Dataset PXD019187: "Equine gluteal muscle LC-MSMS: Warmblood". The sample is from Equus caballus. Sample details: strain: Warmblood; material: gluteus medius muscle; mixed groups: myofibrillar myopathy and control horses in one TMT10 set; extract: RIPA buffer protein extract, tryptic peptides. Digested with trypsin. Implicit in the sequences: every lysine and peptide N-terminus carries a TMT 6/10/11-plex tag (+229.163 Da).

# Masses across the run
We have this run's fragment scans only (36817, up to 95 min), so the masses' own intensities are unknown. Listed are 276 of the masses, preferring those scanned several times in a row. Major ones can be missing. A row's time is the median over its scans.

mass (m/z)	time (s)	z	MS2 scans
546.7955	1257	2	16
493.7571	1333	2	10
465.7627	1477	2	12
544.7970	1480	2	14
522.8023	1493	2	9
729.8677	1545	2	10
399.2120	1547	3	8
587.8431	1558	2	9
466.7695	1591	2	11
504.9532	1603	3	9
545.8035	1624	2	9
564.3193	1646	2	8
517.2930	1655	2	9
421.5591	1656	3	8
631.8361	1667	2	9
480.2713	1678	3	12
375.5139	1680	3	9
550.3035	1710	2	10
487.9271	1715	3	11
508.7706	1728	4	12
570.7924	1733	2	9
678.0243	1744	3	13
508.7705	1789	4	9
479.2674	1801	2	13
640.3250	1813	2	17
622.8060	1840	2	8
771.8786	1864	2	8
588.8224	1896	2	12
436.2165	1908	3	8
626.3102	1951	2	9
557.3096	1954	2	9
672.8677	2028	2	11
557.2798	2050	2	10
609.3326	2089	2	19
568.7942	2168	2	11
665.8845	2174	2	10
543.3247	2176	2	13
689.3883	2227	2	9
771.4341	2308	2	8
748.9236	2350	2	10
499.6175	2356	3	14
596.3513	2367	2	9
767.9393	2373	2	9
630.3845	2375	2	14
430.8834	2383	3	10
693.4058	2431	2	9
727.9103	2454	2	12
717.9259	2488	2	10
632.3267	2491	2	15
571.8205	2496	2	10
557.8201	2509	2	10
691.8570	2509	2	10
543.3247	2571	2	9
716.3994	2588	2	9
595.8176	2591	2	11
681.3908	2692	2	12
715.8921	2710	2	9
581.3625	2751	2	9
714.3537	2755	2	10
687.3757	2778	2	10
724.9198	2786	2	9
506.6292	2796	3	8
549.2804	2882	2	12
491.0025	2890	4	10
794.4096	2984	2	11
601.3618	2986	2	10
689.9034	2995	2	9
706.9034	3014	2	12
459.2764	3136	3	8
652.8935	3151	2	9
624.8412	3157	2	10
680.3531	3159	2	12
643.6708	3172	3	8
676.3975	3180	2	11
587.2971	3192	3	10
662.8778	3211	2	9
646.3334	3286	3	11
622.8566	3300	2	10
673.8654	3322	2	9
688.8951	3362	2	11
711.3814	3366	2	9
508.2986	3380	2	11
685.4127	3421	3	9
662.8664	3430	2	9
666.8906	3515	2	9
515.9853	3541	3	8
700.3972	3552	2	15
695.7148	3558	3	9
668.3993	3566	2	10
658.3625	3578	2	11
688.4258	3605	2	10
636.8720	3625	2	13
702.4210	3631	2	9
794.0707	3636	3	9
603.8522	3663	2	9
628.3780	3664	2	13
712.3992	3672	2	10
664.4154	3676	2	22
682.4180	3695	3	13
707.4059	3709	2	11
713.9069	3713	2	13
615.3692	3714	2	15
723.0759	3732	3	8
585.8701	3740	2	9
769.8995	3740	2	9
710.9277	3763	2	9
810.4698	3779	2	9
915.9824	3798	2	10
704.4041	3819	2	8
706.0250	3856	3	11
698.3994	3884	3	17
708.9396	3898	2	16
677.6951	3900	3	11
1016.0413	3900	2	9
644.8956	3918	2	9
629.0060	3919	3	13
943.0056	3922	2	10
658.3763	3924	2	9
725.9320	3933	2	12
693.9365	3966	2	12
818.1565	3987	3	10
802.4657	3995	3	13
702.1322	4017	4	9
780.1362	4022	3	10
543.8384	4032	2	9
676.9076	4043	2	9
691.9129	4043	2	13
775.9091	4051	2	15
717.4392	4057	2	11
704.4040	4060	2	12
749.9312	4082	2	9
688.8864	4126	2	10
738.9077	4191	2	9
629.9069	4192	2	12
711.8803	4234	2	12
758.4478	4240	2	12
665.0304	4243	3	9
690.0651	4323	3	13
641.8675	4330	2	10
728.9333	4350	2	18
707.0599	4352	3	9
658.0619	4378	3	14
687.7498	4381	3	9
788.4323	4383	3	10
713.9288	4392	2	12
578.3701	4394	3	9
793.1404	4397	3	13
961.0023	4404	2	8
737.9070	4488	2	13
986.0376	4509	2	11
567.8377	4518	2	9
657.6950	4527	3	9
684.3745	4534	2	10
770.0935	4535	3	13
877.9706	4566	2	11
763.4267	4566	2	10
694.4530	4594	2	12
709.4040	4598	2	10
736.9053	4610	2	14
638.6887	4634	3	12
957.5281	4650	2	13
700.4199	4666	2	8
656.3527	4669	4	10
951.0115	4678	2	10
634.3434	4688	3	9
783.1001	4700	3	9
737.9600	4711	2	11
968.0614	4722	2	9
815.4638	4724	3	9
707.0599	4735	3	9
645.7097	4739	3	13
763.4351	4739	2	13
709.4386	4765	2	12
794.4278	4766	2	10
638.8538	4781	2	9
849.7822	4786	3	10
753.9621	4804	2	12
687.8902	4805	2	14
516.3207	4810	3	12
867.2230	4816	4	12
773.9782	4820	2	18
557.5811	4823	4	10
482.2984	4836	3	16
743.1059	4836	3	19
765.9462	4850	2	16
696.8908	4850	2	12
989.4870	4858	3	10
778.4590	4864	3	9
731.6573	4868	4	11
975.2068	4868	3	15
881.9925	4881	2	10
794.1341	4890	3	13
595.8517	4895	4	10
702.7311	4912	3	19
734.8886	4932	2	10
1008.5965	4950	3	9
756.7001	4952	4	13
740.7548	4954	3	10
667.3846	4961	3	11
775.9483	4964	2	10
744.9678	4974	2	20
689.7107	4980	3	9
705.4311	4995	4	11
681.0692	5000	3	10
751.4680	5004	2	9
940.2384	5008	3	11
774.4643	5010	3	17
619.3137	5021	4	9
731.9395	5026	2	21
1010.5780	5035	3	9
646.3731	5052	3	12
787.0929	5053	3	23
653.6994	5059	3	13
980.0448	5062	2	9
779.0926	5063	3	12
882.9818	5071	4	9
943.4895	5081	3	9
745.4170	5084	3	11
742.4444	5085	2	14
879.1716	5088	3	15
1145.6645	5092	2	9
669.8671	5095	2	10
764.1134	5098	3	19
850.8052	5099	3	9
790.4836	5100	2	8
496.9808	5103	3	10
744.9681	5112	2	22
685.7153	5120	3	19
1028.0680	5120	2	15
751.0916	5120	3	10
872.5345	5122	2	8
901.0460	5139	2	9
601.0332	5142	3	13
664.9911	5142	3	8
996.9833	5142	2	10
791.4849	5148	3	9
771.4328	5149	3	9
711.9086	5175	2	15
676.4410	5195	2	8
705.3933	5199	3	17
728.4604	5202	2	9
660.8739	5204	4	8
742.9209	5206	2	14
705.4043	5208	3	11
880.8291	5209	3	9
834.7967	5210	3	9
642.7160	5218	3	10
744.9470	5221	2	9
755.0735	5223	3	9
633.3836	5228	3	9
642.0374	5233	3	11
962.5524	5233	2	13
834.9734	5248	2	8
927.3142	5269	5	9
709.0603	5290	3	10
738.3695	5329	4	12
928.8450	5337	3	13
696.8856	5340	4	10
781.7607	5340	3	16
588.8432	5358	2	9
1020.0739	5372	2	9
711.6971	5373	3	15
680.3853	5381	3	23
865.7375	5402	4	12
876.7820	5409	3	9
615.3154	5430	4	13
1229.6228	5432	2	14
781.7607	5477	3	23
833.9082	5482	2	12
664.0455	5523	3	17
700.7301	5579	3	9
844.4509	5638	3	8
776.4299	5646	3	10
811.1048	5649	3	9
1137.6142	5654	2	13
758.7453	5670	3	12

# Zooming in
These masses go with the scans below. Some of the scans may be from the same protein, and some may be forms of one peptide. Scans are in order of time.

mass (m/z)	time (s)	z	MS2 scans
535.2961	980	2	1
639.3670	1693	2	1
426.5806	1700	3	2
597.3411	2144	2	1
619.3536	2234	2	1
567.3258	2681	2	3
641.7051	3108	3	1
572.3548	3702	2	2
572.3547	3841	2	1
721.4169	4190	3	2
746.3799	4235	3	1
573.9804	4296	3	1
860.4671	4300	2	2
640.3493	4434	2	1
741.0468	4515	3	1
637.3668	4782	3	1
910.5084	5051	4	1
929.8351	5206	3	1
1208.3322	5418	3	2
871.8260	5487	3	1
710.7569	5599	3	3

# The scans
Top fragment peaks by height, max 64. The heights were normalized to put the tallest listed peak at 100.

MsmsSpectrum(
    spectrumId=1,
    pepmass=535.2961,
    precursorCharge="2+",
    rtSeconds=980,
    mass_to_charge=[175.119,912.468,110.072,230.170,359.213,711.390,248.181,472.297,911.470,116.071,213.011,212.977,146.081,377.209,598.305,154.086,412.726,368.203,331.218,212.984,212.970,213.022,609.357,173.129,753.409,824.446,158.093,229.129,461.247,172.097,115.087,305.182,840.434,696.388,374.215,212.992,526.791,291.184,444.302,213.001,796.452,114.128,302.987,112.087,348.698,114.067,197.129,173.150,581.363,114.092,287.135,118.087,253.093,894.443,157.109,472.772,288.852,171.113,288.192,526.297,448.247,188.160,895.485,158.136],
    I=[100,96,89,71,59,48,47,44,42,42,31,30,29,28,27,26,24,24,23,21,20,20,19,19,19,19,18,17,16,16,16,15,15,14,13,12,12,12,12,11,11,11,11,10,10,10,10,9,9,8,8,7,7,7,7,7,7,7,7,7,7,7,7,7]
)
Proposed peptide: ELHSGAAR, 99%
Protein: Titin (TTN, A0A5F5PKC5)
Peaks accounted for: 110.072 immonium H, 112.087 immonium R-17, 157.109 y(1)-18, 158.093 y(1)-17, 175.119 y(1), 229.129 y(2)-17, 230.170 intact tag, 287.135 int. SGAA, 331.218 a(1), 348.698 b(4)^2+, 359.213 b(1), 368.203 b(5)-18^2+, 374.215 y(4), 377.209 b(5)^2+, 412.726 b(6)^2+, 444.302 a(2), 448.247 b(7)^2+, 461.247 y(5), 472.297 b(2), 526.297 p-18^2+, 526.791 p-17^2+, 581.363 a(3), 598.305 y(6), 609.357 b(3), 696.388 b(4), 711.390 y(7), 753.409 b(5), 796.452 a(6), 824.446 b(6), 895.485 b(7)

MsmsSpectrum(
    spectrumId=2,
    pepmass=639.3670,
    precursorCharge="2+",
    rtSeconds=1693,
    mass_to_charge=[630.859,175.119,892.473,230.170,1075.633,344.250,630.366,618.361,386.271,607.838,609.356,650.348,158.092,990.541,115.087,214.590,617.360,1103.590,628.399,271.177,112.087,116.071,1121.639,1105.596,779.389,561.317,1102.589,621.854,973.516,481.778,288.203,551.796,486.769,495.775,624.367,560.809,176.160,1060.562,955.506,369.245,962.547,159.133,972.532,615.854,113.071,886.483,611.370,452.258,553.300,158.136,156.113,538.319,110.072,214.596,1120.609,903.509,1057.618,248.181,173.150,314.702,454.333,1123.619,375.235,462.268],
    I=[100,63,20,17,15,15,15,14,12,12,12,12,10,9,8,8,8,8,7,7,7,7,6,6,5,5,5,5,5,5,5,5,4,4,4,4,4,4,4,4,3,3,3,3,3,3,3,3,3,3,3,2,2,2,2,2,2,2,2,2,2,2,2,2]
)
Proposed peptide: RIESTSSLR, 99%
Protein: Titin (TTN, A0A5F5PKC5)
Peaks accounted for: 112.087 immonium R-17, 158.092 y(1)-17, 175.119 y(1), 230.170 intact tag, 271.177 y(2)-17, 288.203 y(2), 375.235 y(3), 386.271 b(1), 452.258 b(6)^2+, 462.268 y(4), 486.769 b(7)-18^2+, 495.775 b(7)^2+, 611.370 b(3)-17, 628.399 b(3), 630.366 p-18^2+, 630.859 p-17^2+, 650.348 y(6), 779.389 y(7), 886.483 b(6)-17, 892.473 y(8), 903.509 b(6), 962.547 a(7), 972.532 b(7)-18, 973.516 b(7)-17, 990.541 b(7)

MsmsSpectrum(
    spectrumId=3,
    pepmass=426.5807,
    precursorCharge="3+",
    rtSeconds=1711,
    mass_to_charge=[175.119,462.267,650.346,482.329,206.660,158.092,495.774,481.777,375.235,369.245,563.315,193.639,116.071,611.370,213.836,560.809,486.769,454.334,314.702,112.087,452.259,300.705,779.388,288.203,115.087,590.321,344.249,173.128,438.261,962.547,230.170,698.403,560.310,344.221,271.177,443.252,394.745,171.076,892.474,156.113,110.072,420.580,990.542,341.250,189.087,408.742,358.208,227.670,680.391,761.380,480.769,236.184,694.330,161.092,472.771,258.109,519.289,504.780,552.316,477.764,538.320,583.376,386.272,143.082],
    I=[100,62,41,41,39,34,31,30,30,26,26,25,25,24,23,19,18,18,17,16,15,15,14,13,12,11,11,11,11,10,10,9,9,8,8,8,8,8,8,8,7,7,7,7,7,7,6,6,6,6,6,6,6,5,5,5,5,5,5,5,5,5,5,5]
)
Same neutral mass as scan 2, at another charge and at about the same time. The peaks in common include scan 2's b(7)^2+, y(1), y(2), y(3), y(4), y(6), y(7) and y(8).
Proposed peptide: RIESTSSLR, 99%
Protein: Titin (TTN, A0A5F5PKC5)
Peaks accounted for: 112.087 immonium R-17, 158.092 y(1)-17, 161.092 int. ST-28, 171.076 int. ST-18, 175.119 y(1), 189.087 int. ST, 193.639 b(1)^2+, 230.170 intact tag, 271.177 y(2)-17, 288.203 y(2), 314.702 b(3)^2+, 375.235 y(3), 386.272 b(1), 408.742 b(5)^2+, 420.580 p-18^3+, 443.252 b(6)-18^2+, 452.259 b(6)^2+, 462.267 y(4), 482.329 b(2)-17, 486.769 b(7)-18^2+, 495.774 b(7)^2+, 552.316 b(8)^2+, 563.315 y(5), 611.370 b(3)-17, 650.346 y(6), 698.403 b(4)-17, 761.380 y(7)-18, 779.388 y(7), 892.474 y(8), 962.547 a(7), 990.542 b(7)

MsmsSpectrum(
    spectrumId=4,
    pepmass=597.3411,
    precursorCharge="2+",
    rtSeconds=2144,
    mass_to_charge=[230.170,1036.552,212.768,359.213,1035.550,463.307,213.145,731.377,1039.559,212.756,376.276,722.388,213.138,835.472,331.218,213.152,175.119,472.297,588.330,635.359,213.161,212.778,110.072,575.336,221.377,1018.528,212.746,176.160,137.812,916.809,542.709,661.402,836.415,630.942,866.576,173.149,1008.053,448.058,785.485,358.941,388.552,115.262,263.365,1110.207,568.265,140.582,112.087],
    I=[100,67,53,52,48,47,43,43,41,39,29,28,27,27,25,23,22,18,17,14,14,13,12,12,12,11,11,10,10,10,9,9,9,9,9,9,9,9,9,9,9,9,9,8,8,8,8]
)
Proposed peptide: ELSGDSK, 99%
Protein: Titin (TTN, A0A5F5PKC5)
Peaks accounted for: 230.170 intact tag, 331.218 a(1), 359.213 b(1), 376.276 y(1), 463.307 y(2), 472.297 b(2), 635.359 y(4), 722.388 y(5), 731.377 b(5), 835.472 y(6)

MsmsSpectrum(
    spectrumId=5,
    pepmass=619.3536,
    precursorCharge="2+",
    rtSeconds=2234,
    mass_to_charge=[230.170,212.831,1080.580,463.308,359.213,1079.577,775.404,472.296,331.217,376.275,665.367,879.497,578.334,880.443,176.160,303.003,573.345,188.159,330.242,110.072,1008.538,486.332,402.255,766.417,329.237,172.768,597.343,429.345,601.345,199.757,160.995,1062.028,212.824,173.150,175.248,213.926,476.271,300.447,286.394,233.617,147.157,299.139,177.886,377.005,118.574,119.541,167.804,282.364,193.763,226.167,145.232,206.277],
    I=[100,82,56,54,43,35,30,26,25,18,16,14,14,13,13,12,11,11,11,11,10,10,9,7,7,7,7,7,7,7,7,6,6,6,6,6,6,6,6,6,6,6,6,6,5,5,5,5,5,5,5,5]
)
Proposed peptide: ELTSDSK, 99%
Protein: Titin (TTN, A0A5F5PKC5)
Peaks accounted for: 230.170 intact tag, 331.217 a(1), 359.213 b(1), 376.275 y(1), 463.308 y(2), 472.296 b(2), 573.345 b(3), 578.334 y(3), 665.367 y(4), 766.417 y(5), 775.404 b(5), 879.497 y(6)

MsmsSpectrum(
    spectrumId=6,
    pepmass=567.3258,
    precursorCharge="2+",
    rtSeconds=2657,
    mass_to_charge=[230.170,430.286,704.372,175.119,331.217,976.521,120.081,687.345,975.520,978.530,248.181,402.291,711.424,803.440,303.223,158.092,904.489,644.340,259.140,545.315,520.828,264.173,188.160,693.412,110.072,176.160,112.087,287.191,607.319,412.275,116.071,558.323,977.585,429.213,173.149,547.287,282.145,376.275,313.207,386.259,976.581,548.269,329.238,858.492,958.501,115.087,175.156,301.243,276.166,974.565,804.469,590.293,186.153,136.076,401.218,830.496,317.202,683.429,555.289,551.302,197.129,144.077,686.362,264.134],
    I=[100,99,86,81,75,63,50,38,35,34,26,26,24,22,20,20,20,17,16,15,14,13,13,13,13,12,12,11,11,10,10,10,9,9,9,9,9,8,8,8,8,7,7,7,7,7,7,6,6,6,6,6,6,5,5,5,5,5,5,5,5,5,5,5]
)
Proposed peptide: TVPPSFTR, 99%
Protein: Titin (TTN, A0A5F5PKC5)
Peaks accounted for: 112.087 immonium R-17, 120.081 immonium F, 158.092 y(1)-17, 175.119 y(1), 197.129 int. VP, 230.170 intact tag, 259.140 y(2)-17, 264.134 int. PPS-18, 276.166 y(2), 282.145 int. PPS, 303.223 a(1), 331.217 b(1), 402.291 a(2), 412.275 b(2)-18, 429.213 int. PPSF, 430.286 b(2), 558.323 p-18^2+, 590.293 y(5)-17, 607.319 y(5), 683.429 a(5), 686.362 y(6)-18, 687.345 y(6)-17, 693.412 b(5)-18, 704.372 y(6), 711.424 b(5), 803.440 y(7), 830.496 a(6), 858.492 b(6)

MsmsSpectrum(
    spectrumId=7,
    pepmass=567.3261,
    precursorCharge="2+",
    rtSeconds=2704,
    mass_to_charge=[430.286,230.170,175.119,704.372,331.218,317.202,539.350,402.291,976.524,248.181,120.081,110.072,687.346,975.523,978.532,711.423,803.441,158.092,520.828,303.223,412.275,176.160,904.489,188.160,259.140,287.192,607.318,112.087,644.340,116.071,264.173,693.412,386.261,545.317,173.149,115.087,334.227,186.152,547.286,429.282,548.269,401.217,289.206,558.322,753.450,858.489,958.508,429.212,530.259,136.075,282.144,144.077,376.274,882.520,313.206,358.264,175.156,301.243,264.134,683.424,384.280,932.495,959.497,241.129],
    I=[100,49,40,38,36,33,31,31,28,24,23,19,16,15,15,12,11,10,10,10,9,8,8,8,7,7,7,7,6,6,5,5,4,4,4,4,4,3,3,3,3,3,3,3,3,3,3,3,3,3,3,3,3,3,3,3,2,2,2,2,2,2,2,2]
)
The same precursor as scan 6. Recurring here: scan 6's b(1), b(2), b(5), b(6), y(1), y(5), y(6) and y(7).
Proposed peptide: TVPPSFTR, 99%
Protein: Titin (TTN, A0A5F5PKC5)
Peaks accounted for: 112.087 immonium R-17, 120.081 immonium F, 158.092 y(1)-17, 175.119 y(1), 230.170 intact tag, 259.140 y(2)-17, 264.134 int. PPS-18, 282.144 int. PPS, 303.223 a(1), 331.218 b(1), 402.291 a(2), 412.275 b(2)-18, 429.212 int. PPSF, 430.286 b(2), 530.259 int. PPSFT, 558.322 p-18^2+, 607.318 y(5), 683.424 a(5), 687.346 y(6)-17, 693.412 b(5)-18, 704.372 y(6), 711.423 b(5), 803.441 y(7), 858.489 b(6)

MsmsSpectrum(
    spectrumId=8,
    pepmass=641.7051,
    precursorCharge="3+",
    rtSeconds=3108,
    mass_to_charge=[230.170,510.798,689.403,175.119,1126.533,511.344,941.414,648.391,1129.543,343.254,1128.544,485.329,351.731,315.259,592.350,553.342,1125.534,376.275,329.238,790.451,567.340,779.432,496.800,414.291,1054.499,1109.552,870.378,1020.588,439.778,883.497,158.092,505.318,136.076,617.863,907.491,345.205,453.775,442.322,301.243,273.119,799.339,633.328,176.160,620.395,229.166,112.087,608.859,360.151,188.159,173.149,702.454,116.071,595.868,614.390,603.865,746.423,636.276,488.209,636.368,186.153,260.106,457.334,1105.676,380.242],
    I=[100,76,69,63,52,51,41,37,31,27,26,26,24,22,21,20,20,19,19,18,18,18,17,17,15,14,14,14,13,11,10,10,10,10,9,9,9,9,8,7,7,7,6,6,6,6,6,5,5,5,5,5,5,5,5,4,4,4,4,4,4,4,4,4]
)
Proposed peptide: KDGFNITPSEK, 99%
Protein: Titin (TTN, A0A5F5PKC5)
Peaks accounted for: 230.170 intact tag, 345.205 y(4)^2+, 351.731 b(2)^2+, 376.275 y(1), 380.242 b(3)^2+, 453.775 b(4)^2+, 505.318 y(2), 510.798 b(5)^2+, 567.340 b(6)^2+, 592.350 y(3), 608.859 b(7)-18^2+, 617.863 b(7)^2+, 689.403 y(4), 702.454 b(2), 790.451 y(5), 1020.588 b(5)

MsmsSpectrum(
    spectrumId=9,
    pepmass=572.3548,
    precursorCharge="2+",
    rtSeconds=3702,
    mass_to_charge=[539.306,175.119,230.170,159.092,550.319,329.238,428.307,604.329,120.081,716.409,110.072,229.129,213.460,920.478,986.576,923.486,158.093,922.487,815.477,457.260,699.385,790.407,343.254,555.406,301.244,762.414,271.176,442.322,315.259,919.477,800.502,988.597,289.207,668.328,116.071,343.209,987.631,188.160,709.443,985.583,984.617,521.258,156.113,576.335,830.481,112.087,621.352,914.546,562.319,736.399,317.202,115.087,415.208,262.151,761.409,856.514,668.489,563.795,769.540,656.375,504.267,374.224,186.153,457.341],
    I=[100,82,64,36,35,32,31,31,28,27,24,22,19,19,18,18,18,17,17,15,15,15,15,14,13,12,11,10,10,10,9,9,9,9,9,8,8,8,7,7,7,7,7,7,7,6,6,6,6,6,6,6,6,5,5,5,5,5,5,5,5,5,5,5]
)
Proposed peptide: VVPPSFIR, 99%
Protein: Titin (TTN, A0A5F5PKC5)
Peaks accounted for: 112.087 immonium R-17, 120.081 immonium F, 158.093 y(1)-17, 175.119 y(1), 230.170 intact tag, 271.176 y(2)-17, 301.244 a(1), 329.238 b(1), 428.307 b(2), 699.385 y(6)-17, 709.443 b(5), 716.409 y(6), 815.477 y(7), 856.514 b(6)

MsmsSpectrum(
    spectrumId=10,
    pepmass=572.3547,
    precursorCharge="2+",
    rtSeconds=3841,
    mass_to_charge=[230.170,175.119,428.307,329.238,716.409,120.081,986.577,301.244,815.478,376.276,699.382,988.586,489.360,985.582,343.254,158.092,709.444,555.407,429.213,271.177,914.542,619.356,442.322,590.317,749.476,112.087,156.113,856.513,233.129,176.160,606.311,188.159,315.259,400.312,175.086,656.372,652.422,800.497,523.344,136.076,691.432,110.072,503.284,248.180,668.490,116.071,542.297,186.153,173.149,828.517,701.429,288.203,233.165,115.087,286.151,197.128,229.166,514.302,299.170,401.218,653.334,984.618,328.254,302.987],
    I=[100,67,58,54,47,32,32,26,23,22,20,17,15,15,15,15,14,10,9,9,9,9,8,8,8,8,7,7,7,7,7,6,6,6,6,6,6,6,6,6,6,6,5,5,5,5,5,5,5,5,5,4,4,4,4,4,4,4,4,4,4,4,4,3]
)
The same precursor as scan 9, but 2 min later. The peaks in common include that scan's b(1), b(2), b(5), b(6), y(1), y(6) and y(7).
Proposed peptide: VVPPSFIR, 99%
Protein: Titin (TTN, A0A5F5PKC5)
Peaks accounted for: 112.087 immonium R-17, 120.081 immonium F, 158.092 y(1)-17, 175.119 y(1), 197.128 int. VP, 230.170 intact tag, 271.177 y(2)-17, 288.203 y(2), 301.244 a(1), 329.238 b(1), 400.312 a(2), 428.307 b(2), 429.213 int. PPSF, 542.297 int. PPSFI, 619.356 y(5), 691.432 b(5)-18, 699.382 y(6)-17, 709.444 b(5), 716.409 y(6), 815.478 y(7), 828.517 a(6), 856.513 b(6)
Probable co-eluting peptide: MAASIM(ox)NPYIK (3+, m/z 571.65): 376.276 y(1), 489.360 y(2), 503.284 b(3), 590.317 b(4), 652.422 y(3), 749.476 y(4)

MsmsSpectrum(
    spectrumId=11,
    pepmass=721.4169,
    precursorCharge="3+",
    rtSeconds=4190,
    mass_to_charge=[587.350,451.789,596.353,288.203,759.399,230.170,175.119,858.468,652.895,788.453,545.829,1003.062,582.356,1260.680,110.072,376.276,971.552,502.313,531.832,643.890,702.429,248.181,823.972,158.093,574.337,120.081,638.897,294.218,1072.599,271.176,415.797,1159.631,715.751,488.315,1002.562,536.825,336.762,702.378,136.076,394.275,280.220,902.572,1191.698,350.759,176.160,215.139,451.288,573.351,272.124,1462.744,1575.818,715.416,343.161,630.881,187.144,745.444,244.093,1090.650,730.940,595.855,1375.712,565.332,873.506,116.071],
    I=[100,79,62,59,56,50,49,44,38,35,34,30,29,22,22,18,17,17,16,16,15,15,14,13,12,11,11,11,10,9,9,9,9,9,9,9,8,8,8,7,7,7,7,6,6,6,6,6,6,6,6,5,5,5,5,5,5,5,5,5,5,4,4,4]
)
Proposed peptide: KLSDTSTLVGDAVELR, 99%
Protein: Titin (TTN, A0A5F5PKC5)
Peaks accounted for: 158.093 y(1)-17, 175.119 y(1), 187.144 int. TL-28, 215.139 int. TL, 230.170 intact tag, 244.093 int. GDA, 271.176 y(2)-17, 272.124 int. VGD, 288.203 y(2), 294.218 b(1)^2+, 343.161 int. VGDA, 350.759 b(2)^2+, 394.275 b(3)^2+, 451.789 b(4)^2+, 502.313 b(5)^2+, 545.829 b(6)^2+, 587.350 y(5), 596.353 b(7)^2+, 643.890 b(8)-18^2+, 652.895 b(8)^2+, 702.378 y(6), 702.429 b(9)^2+, 715.416 p-18^3+, 715.751 p-18^3+ M+1, 730.940 b(10)^2+, 759.399 y(7), 788.453 b(11)^2+, 823.972 b(12)^2+, 858.468 y(8), 873.506 b(13)^2+, 902.572 b(4), 971.552 y(9), 1072.599 y(10), 1090.650 b(6), 1159.631 y(11), 1191.698 b(7), 1260.680 y(12), 1375.712 y(13), 1462.744 y(14), 1575.818 y(15)

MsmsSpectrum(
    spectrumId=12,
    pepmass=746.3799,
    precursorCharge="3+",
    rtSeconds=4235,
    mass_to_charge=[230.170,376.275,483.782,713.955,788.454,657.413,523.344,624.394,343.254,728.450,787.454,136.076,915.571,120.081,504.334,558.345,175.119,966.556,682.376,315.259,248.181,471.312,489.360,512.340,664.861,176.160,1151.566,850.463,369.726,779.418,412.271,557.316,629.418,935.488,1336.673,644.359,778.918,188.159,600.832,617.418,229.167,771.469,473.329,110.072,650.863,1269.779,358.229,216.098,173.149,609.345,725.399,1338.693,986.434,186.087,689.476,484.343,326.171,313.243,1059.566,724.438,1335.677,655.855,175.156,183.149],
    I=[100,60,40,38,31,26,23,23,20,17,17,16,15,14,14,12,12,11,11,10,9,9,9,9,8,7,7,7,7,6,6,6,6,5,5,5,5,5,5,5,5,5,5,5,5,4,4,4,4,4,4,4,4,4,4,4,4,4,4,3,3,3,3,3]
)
Proposed peptide: IQSVMM(ox)QDSGQYTFK, 98%
Protein: Titin (TTN, A0A5F5PKC5)
Peaks accounted for: 120.081 immonium F, 136.076 immonium Y, 230.170 intact tag, 315.259 a(1), 343.254 b(1), 376.275 y(1), 471.312 b(2), 523.344 y(2), 558.345 b(3), 624.394 y(3), 629.418 a(4), 657.413 b(4), 787.454 y(4), 788.454 b(5), 935.488 b(6), 1059.566 y(7)

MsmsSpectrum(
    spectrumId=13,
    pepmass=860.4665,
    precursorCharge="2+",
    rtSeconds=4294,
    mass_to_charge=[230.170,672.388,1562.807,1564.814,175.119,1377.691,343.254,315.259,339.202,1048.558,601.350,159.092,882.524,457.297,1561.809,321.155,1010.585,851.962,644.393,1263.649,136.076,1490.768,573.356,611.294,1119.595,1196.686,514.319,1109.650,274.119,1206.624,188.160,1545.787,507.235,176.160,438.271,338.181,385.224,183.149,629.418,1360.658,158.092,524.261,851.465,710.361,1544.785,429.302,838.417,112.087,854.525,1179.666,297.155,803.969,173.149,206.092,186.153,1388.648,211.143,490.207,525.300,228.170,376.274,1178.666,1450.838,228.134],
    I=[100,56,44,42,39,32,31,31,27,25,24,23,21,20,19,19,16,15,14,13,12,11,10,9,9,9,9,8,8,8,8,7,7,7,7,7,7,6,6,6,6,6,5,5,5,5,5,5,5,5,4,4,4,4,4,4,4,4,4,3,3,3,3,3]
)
Proposed peptide: LNGSAPIQVSWYR, 99%
Protein: Titin (TTN, A0A5F5PKC5)
Peaks accounted for: 112.087 immonium R-17, 136.076 immonium Y, 158.092 y(1)-17, 159.092 immonium W, 175.119 y(1), 183.149 int. PI-28, 211.143 int. PI, 228.134 int. QV, 230.170 intact tag, 274.119 int. SW, 315.259 a(1), 321.155 y(2)-17, 338.181 y(2), 339.202 int. PIQ, 343.254 b(1), 429.302 a(2), 438.271 int. PIQV, 457.297 b(2), 507.235 y(3)-17, 514.319 b(3), 524.261 y(3), 525.300 int. PIQVS, 573.356 a(4), 601.350 b(4), 611.294 y(4), 644.393 a(5), 672.388 b(5), 710.361 y(5), 838.417 y(6), 851.465 p-18^2+, 851.962 p-17^2+, 854.525 a(7), 882.524 b(7), 1010.585 b(8), 1048.558 y(8), 1109.650 b(9), 1119.595 y(9), 1178.666 b(10)-18, 1179.666 b(10)-17, 1196.686 b(10), 1206.624 y(10), 1263.649 y(11), 1360.658 y(12)-17, 1377.691 y(12)

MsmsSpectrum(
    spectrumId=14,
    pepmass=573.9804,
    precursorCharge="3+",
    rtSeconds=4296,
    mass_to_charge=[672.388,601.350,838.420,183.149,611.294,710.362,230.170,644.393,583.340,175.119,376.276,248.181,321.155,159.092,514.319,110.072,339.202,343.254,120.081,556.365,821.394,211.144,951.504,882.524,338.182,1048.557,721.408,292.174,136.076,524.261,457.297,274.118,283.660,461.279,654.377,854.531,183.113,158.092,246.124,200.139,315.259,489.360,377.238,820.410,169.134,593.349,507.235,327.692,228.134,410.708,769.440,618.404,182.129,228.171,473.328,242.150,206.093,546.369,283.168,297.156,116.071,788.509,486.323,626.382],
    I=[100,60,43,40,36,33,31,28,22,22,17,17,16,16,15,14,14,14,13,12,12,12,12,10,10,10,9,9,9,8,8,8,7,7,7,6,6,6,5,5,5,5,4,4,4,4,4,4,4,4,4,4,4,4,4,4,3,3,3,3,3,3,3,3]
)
Same neutral mass as scan 13, in a different charge state and at about the same time. Recurring here: that scan's b(7), y(1), y(2), y(3), y(4), y(5), y(6) and y(8).
Proposed peptide: LNGSAPIQVSWYR, 99%
Protein: Titin (TTN, A0A5F5PKC5)
Peaks accounted for: 136.076 immonium Y, 158.092 y(1)-17, 159.092 immonium W, 175.119 y(1), 183.149 int. PI-28, 200.139 int. QV-28, 211.144 int. PI, 228.134 int. QV, 230.170 intact tag, 242.150 int. IQ, 246.124 int. SW-28, 274.118 int. SW, 315.259 a(1), 321.155 y(2)-17, 338.182 y(2), 339.202 int. PIQ, 343.254 b(1), 410.708 y(6)-18^2+, 457.297 b(2), 486.323 a(3), 507.235 y(3)-17, 514.319 b(3), 524.261 y(3), 583.340 b(4)-18, 601.350 b(4), 611.294 y(4), 644.393 a(5), 654.377 b(5)-18, 672.388 b(5), 710.362 y(5), 769.440 b(6), 820.410 y(6)-18, 821.394 y(6)-17, 838.420 y(6), 854.531 a(7), 882.524 b(7), 951.504 y(7), 1048.557 y(8)

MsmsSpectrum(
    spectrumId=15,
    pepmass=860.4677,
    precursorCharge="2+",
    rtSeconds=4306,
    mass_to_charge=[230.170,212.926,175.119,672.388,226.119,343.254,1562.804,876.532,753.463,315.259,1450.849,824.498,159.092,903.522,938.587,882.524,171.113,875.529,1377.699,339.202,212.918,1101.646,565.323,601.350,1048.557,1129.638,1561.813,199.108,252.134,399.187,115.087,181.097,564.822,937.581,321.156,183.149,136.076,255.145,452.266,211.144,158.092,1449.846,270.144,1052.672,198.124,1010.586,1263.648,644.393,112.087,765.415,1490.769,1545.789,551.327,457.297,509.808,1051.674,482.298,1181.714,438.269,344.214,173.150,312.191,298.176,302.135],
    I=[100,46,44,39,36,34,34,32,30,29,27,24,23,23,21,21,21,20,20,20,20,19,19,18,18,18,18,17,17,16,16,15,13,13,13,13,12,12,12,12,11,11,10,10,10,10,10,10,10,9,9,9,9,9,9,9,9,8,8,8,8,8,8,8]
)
The same neutral mass as scan 14, in a different charge state and at about the same time. Recurring here: scan 14's b(1), b(2), b(4), b(5), b(7), y(1) and y(8).
Proposed peptide: LNGSAPIQVSWYR, 99%
Protein: Titin (TTN, A0A5F5PKC5)
Peaks accounted for: 112.087 immonium R-17, 136.076 immonium Y, 158.092 y(1)-17, 159.092 immonium W, 175.119 y(1), 230.170 intact tag, 315.259 a(1), 321.156 y(2)-17, 339.202 int. PIQ, 343.254 b(1), 438.269 int. PIQV, 457.297 b(2), 601.350 b(4), 644.393 a(5), 672.388 b(5), 882.524 b(7), 1010.586 b(8), 1048.557 y(8), 1263.648 y(11), 1377.699 y(12)

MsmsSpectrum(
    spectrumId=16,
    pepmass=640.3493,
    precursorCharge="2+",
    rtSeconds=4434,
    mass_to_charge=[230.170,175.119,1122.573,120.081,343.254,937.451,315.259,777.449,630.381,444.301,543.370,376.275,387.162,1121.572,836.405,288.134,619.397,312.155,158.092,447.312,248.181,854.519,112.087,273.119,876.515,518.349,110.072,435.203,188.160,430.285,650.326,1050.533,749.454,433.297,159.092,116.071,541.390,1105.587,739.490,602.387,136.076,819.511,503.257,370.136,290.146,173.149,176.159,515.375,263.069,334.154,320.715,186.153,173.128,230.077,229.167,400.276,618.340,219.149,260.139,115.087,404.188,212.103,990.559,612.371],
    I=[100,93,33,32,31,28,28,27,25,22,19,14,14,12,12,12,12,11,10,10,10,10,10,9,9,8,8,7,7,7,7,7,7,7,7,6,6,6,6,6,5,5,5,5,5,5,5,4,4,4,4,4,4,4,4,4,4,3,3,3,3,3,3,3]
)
Proposed peptide: ITWFVNDR, 99%
Protein: Titin (TTN, A0A5F5PKC5)
Peaks accounted for: 112.087 immonium R-17, 120.081 immonium F, 158.092 y(1)-17, 159.092 immonium W, 175.119 y(1), 230.077 int. ND, 230.170 intact tag, 260.139 int. TW-28, 273.119 y(2)-17, 288.134 int. TW, 290.146 y(2), 315.259 a(1), 334.154 int. WF, 343.254 b(1), 387.162 y(3)-17, 404.188 y(3), 435.203 int. TWF, 444.301 b(2), 503.257 y(4), 602.387 a(3), 612.371 b(3)-18, 630.381 b(3), 650.326 y(5), 749.454 a(4), 777.449 b(4), 836.405 y(6), 876.515 b(5), 937.451 y(7), 990.559 b(6), 1105.587 b(7)
Probable co-eluting peptide: ISIPVDM(ox)VSITAAK (3+, m/z 640.37): 376.275 y(1), 430.285 b(2), 447.312 y(2), 518.349 y(3), 543.370 b(3), 619.397 y(4), 739.490 b(5), 819.511 y(6), 854.519 b(6)

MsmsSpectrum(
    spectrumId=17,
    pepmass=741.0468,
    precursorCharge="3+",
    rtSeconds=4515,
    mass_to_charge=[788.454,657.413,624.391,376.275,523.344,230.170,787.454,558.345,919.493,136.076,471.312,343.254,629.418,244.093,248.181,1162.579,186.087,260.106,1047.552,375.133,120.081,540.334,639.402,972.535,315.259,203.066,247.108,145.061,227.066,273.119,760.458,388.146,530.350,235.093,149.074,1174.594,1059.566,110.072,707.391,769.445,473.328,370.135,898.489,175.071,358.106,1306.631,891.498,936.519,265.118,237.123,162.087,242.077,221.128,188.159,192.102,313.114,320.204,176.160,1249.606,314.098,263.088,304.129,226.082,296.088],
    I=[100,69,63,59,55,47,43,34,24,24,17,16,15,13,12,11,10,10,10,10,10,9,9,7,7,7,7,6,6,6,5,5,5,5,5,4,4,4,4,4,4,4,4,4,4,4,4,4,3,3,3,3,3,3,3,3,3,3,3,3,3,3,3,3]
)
Relative to scan 12, this peptide measures about 16.00 Da lighter. Shared peaks include scan 12's b(3), b(4), b(5), y(1), y(2), y(3), y(4) and y(7). Shifted by that mass: scan 12's b(6) to 919.493.
Proposed peptide: IQSVMMQDSGQYTFK, 99%
Protein: Titin (TTN, A0A5F5PKC5)
Peaks accounted for: 120.081 immonium F, 136.076 immonium Y, 145.061 int. SG, 175.071 int. DS-28, 186.087 int. GQ, 203.066 int. DS, 230.170 intact tag, 235.093 int. MM-28, 237.123 int. YT-28, 244.093 int. QD, 247.108 int. YT-18, 260.106 int. MQ, 263.088 int. MM, 265.118 int. YT, 273.119 int. SGQ, 315.259 a(1), 343.254 b(1), 375.133 int. MQD, 376.275 y(1), 388.146 int. QDSG, 471.312 b(2), 523.344 y(2), 530.350 a(3), 540.334 b(3)-18, 558.345 b(3), 624.391 y(3), 629.418 a(4), 639.402 b(4)-18, 657.413 b(4), 760.458 a(5), 769.445 y(4)-18, 787.454 y(4), 788.454 b(5), 891.498 a(6), 898.489 y(5)-17, 919.493 b(6), 972.535 y(6), 1047.552 b(7), 1059.566 y(7), 1162.579 b(8), 1174.594 y(8), 1249.606 b(9), 1306.631 b(10)

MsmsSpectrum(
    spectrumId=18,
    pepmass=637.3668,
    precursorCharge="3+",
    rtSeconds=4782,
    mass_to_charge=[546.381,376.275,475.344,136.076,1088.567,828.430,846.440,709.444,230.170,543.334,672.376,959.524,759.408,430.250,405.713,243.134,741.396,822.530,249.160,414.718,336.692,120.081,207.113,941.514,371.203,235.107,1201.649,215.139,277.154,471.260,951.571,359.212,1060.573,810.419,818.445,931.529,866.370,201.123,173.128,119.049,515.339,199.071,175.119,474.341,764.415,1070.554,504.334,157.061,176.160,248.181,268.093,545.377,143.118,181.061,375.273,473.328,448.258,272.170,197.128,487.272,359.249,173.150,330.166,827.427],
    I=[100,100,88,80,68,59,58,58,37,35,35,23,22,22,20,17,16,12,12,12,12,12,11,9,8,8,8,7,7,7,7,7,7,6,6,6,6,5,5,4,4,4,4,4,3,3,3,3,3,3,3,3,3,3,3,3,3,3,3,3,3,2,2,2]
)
Proposed peptide: EALESSLELYAVK, 99%
Protein: Titin (TTN, A0A5F5PKC5)
Peaks accounted for: 136.076 immonium Y, 173.128 int. SL-28, 201.123 int. SL, 207.113 int. YA-28, 215.139 int. LE-28, 230.170 intact tag, 235.107 int. YA, 243.134 int. LE, 249.160 int. LY-28, 277.154 int. LY, 330.166 int. LES, 359.212 b(1), 359.249 y(1)-17, 376.275 y(1), 430.250 b(2), 475.344 y(2), 515.339 a(3), 543.334 b(3), 546.381 y(3), 672.376 b(4), 709.444 y(4), 741.396 b(5)-18, 759.408 b(5), 818.445 a(6), 822.530 y(5), 828.430 b(6)-18, 846.440 b(6), 931.529 a(7), 941.514 b(7)-18, 951.571 y(6), 959.524 b(7), 1060.573 a(8), 1070.554 b(8)-18, 1088.567 b(8), 1201.649 b(9)

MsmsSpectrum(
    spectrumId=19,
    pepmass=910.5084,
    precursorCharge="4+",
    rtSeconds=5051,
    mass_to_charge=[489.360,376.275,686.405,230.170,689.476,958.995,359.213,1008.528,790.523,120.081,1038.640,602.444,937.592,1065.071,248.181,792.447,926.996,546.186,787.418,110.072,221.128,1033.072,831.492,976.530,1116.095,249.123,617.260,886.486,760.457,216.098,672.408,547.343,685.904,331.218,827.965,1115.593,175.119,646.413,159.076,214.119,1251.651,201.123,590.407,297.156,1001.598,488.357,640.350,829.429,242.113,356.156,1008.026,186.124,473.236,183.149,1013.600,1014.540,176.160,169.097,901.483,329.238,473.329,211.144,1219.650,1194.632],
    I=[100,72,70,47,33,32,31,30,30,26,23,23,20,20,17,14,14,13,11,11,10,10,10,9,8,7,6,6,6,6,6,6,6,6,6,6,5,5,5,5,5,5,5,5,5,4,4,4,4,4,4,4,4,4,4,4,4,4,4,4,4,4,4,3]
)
Proposed peptide: EPPSFVQKPDAM(ox)DVLTGTNVTFTSIIK, 99%
Protein: Titin (TTN, A0A5F5PKC5)
Peaks accounted for: 120.081 immonium F, 159.076 int. TG, 186.124 int. NV-28, 201.123 int. VT, 214.119 int. NV, 216.098 int. TN, 221.128 int. TF-28, 230.170 intact tag, 249.123 int. TF, 331.218 a(1), 359.213 b(1), 376.275 y(1), 489.360 y(2), 546.186 int. PDAM(ox)D, 602.444 y(3), 640.350 b(4), 686.405 b(8)^2+, 689.476 y(4), 787.418 b(5), 790.523 y(5), 792.447 b(10)^2+, 827.965 b(11)^2+, 886.486 b(6), 901.483 b(12)^2+, 937.592 y(6), 958.995 b(13)^2+, 1008.528 b(14)^2+, 1014.540 b(7), 1038.640 y(7), 1065.071 b(15)^2+, 1115.593 b(16)^2+, 1116.095 b(16)^2+ M+1, 1194.632 b(18)^2+, 1251.651 b(19)^2+

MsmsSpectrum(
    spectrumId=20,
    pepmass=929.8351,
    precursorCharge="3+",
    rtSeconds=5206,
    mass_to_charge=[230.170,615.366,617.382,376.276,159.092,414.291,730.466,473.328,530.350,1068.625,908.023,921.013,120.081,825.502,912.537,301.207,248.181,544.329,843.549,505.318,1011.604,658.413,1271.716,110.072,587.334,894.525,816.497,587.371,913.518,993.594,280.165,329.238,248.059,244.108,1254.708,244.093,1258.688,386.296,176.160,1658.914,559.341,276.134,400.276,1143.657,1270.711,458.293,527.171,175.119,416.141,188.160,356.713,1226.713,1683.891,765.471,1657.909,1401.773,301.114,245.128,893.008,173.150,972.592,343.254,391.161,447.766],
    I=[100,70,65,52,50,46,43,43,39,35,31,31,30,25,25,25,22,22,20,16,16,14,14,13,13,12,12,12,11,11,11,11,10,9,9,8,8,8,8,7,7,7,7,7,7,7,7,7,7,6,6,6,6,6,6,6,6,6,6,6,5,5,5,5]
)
Proposed peptide: VAGSAPISVGWFQDGNEIISGPK, 99%
Protein: Titin (TTN, A0A5F5PKC5)
Peaks accounted for: 120.081 immonium F, 159.092 immonium W, 230.170 intact tag, 244.093 int. QD, 244.108 int. GW, 276.134 int. FQ, 301.114 int. QDG, 329.238 b(1), 376.276 y(1), 391.161 int. FQD, 400.276 b(2), 416.141 int. DGNE, 473.328 y(2), 530.350 y(3), 544.329 b(4), 587.371 a(5), 615.366 b(5), 617.382 y(4), 730.466 y(5), 825.502 b(7), 843.549 y(6), 894.525 b(8)-18, 912.537 b(8), 972.592 y(7), 993.594 b(9)-18, 1011.604 b(9), 1068.625 b(10), 1143.657 y(9), 1226.713 a(11), 1254.708 b(11), 1258.688 y(10), 1401.773 b(12)

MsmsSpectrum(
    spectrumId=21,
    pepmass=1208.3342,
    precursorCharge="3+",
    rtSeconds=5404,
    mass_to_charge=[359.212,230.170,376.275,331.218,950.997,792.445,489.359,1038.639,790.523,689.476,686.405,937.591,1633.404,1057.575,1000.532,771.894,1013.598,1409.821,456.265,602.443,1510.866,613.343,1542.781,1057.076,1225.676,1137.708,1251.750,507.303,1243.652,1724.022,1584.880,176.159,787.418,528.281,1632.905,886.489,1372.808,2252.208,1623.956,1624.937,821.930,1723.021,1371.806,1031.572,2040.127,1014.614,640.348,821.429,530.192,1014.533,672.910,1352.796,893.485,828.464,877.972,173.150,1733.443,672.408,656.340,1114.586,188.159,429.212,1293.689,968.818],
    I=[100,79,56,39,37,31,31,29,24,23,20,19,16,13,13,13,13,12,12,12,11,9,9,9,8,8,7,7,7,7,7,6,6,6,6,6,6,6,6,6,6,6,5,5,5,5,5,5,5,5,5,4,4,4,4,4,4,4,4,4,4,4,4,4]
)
Relative to scan 19, this peptide measures about 16.02 Da lighter. Shared peaks include scan 19's b(10)^2+, y(1), y(2), y(3), y(4), y(5), y(6) and y(7). Shifted by that mass, divided by the ion's charge: that scan's b(12)^2+ to 893.485, b(13)^2+ to 950.997, b(14)^2+ to 1000.532, b(15)^2+ to 1057.076, b(19)^2+ to 1243.652.
Proposed peptide: EPPSFVQKPDAMDVLTGTNVTFTSIIK, 99%
Protein: Titin (TTN, A0A5F5PKC5)
Peaks accounted for: 230.170 intact tag, 331.218 a(1), 359.212 b(1), 376.275 y(1), 429.212 int. PPSF, 456.265 b(2), 489.359 y(2), 528.281 int. PPSFV, 530.192 int. PDAMD, 602.443 y(3), 640.348 b(4), 656.340 int. PPSFVQ, 686.405 b(8)^2+, 689.476 y(4), 787.418 b(5), 790.523 y(5), 792.445 b(10)^2+, 886.489 b(6), 893.485 b(12)^2+, 937.591 y(6), 950.997 b(13)^2+, 1000.532 b(14)^2+, 1038.639 y(7), 1057.076 b(15)^2+, 1057.575 b(15)^2+ M+1, 1137.708 y(8), 1243.652 b(19)^2+, 1251.750 y(9), 1352.796 y(10), 1371.806 b(8), 1372.808 b(8) M+1, 1409.821 y(11), 1510.866 y(12), 1623.956 y(13), 1624.937 y(13) M+1, 1632.905 y(26)^2+, 1633.404 y(26)^2+ M+1, 1723.021 y(14), 1724.022 y(14) M+1, 2040.127 y(17), 2252.208 y(19)

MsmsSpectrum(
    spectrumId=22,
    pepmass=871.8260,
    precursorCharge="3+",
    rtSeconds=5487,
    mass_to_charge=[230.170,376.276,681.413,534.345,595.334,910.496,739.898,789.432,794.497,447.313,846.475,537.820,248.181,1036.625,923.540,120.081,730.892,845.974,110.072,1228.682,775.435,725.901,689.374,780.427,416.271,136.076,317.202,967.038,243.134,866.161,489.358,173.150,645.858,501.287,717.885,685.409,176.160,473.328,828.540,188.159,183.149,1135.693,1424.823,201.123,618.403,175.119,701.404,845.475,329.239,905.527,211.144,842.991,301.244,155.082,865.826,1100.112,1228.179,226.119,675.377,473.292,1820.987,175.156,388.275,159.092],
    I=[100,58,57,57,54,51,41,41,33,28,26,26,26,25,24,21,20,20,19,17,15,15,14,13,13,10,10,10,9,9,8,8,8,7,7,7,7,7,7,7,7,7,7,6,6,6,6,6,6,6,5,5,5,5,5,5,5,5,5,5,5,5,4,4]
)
Proposed peptide: SVWKDDTSTVLELFSAK, 99%
Protein: Titin (TTN, A0A5F5PKC5)
Peaks accounted for: 120.081 immonium F, 159.092 immonium W, 201.123 int. TV, 230.170 intact tag, 243.134 int. LE, 317.202 b(1), 376.276 y(1), 388.275 a(2), 416.271 b(2), 447.313 y(2), 473.292 int. KD, 534.345 y(3), 537.820 b(5)^2+, 595.334 b(6)^2+, 645.858 b(7)^2+, 681.413 y(4), 689.374 b(8)^2+, 730.892 b(9)-18^2+, 739.898 b(9)^2+, 780.427 b(10)-18^2+, 789.432 b(10)^2+, 794.497 y(5), 845.974 b(11)^2+, 846.475 b(11)^2+ M+1, 865.826 p-18^3+, 866.161 p-17^3+, 905.527 y(6)-18, 910.496 b(12)^2+, 923.540 y(6), 967.038 b(13)^2+, 1036.625 y(7), 1135.693 y(8), 1424.823 y(11)

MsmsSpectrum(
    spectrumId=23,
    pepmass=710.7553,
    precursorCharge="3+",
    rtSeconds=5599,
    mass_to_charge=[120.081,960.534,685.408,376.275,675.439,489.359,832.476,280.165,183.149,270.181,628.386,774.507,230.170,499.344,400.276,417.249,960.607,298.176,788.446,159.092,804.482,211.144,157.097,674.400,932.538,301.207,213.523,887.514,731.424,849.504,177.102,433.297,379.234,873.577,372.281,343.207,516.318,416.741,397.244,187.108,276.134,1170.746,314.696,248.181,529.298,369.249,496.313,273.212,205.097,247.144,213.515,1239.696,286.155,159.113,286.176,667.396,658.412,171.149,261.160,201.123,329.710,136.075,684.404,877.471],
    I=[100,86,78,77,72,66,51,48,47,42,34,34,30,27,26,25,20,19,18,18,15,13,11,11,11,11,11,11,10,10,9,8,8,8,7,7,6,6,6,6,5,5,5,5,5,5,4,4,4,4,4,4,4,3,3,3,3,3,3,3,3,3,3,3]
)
Proposed peptide: AVVEGFQPISVVWLK, 99%
Protein: Titin (TTN, A0A5F5PKC5)
Peaks accounted for: 120.081 immonium F, 159.092 immonium W, 159.113 int. SV-28, 177.102 int. GF-28, 183.149 int. PI-28, 187.108 int. SV, 201.123 int. IS, 205.097 int. GF, 211.144 int. PI, 230.170 intact tag, 273.212 a(1), 276.134 int. FQ, 280.165 int. PIS-18, 286.155 int. VW, 286.176 int. SVV, 298.176 int. PIS, 301.207 b(1), 329.710 y(3)-17^2+, 372.281 a(2), 376.275 y(1), 397.244 int. PISV, 400.276 b(2), 489.359 y(2), 496.313 int. PISVV, 499.344 b(3), 628.386 b(4), 658.412 y(3)-17, 667.396 b(5)-18, 675.439 y(3), 685.408 b(5), 774.507 y(4), 804.482 a(6), 832.476 b(6), 873.577 y(5), 932.538 a(7), 960.534 b(7), 960.607 y(6), 1170.746 y(8), 1239.696 b(10)-18

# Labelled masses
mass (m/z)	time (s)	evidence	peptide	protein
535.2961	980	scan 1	ELHSGAAR	TTN
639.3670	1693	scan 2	RIESTSSLR	TTN
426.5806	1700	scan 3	RIESTSSLR	TTN
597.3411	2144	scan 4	ELSGDSK	TTN
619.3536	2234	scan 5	ELTSDSK	TTN
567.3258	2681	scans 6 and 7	TVPPSFTR	TTN
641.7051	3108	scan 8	KDGFNITPSEK	TTN
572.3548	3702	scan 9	VVPPSFIR	TTN
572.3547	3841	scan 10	VVPPSFIR	TTN
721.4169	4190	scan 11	KLSDTSTLVGDAVELR	TTN
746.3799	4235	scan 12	IQSVMM(ox)QDSGQYTFK	TTN
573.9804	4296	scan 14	LNGSAPIQVSWYR	TTN
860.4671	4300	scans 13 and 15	LNGSAPIQVSWYR	TTN
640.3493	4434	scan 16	ITWFVNDR	TTN
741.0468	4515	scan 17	IQSVMMQDSGQYTFK	TTN
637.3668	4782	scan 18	EALESSLELYAVK	TTN
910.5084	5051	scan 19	EPPSFVQKPDAM(ox)DVLTGTNVTFTSIIK	TTN
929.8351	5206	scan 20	VAGSAPISVGWFQDGNEIISGPK	TTN
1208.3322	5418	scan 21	EPPSFVQKPDAMDVLTGTNVTFTSIIK	TTN
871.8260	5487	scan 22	SVWKDDTSTVLELFSAK	TTN
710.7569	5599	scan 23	AVVEGFQPISVVWLK	TTN

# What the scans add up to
- Scans 1, 2, 3, 4, 5, 6, 7, 8, 9, 10, 11, 12, 13, 14, 15, 16, 17, 18, 19, 20, 21, 22 and 23: 16 peptides of Titin (TTN, A0A5F5PKC5). These scans cover residues 4116-4128, 4190-4197, 4350-4358, 4666-4690, 5059-5073, 5656-5663, 5880-5890, 6057-6069, 6415-6445, 6543-6549, 6597-6604, 6623-6645, 7484-7490 and 7632-7658 of its 34359 residues.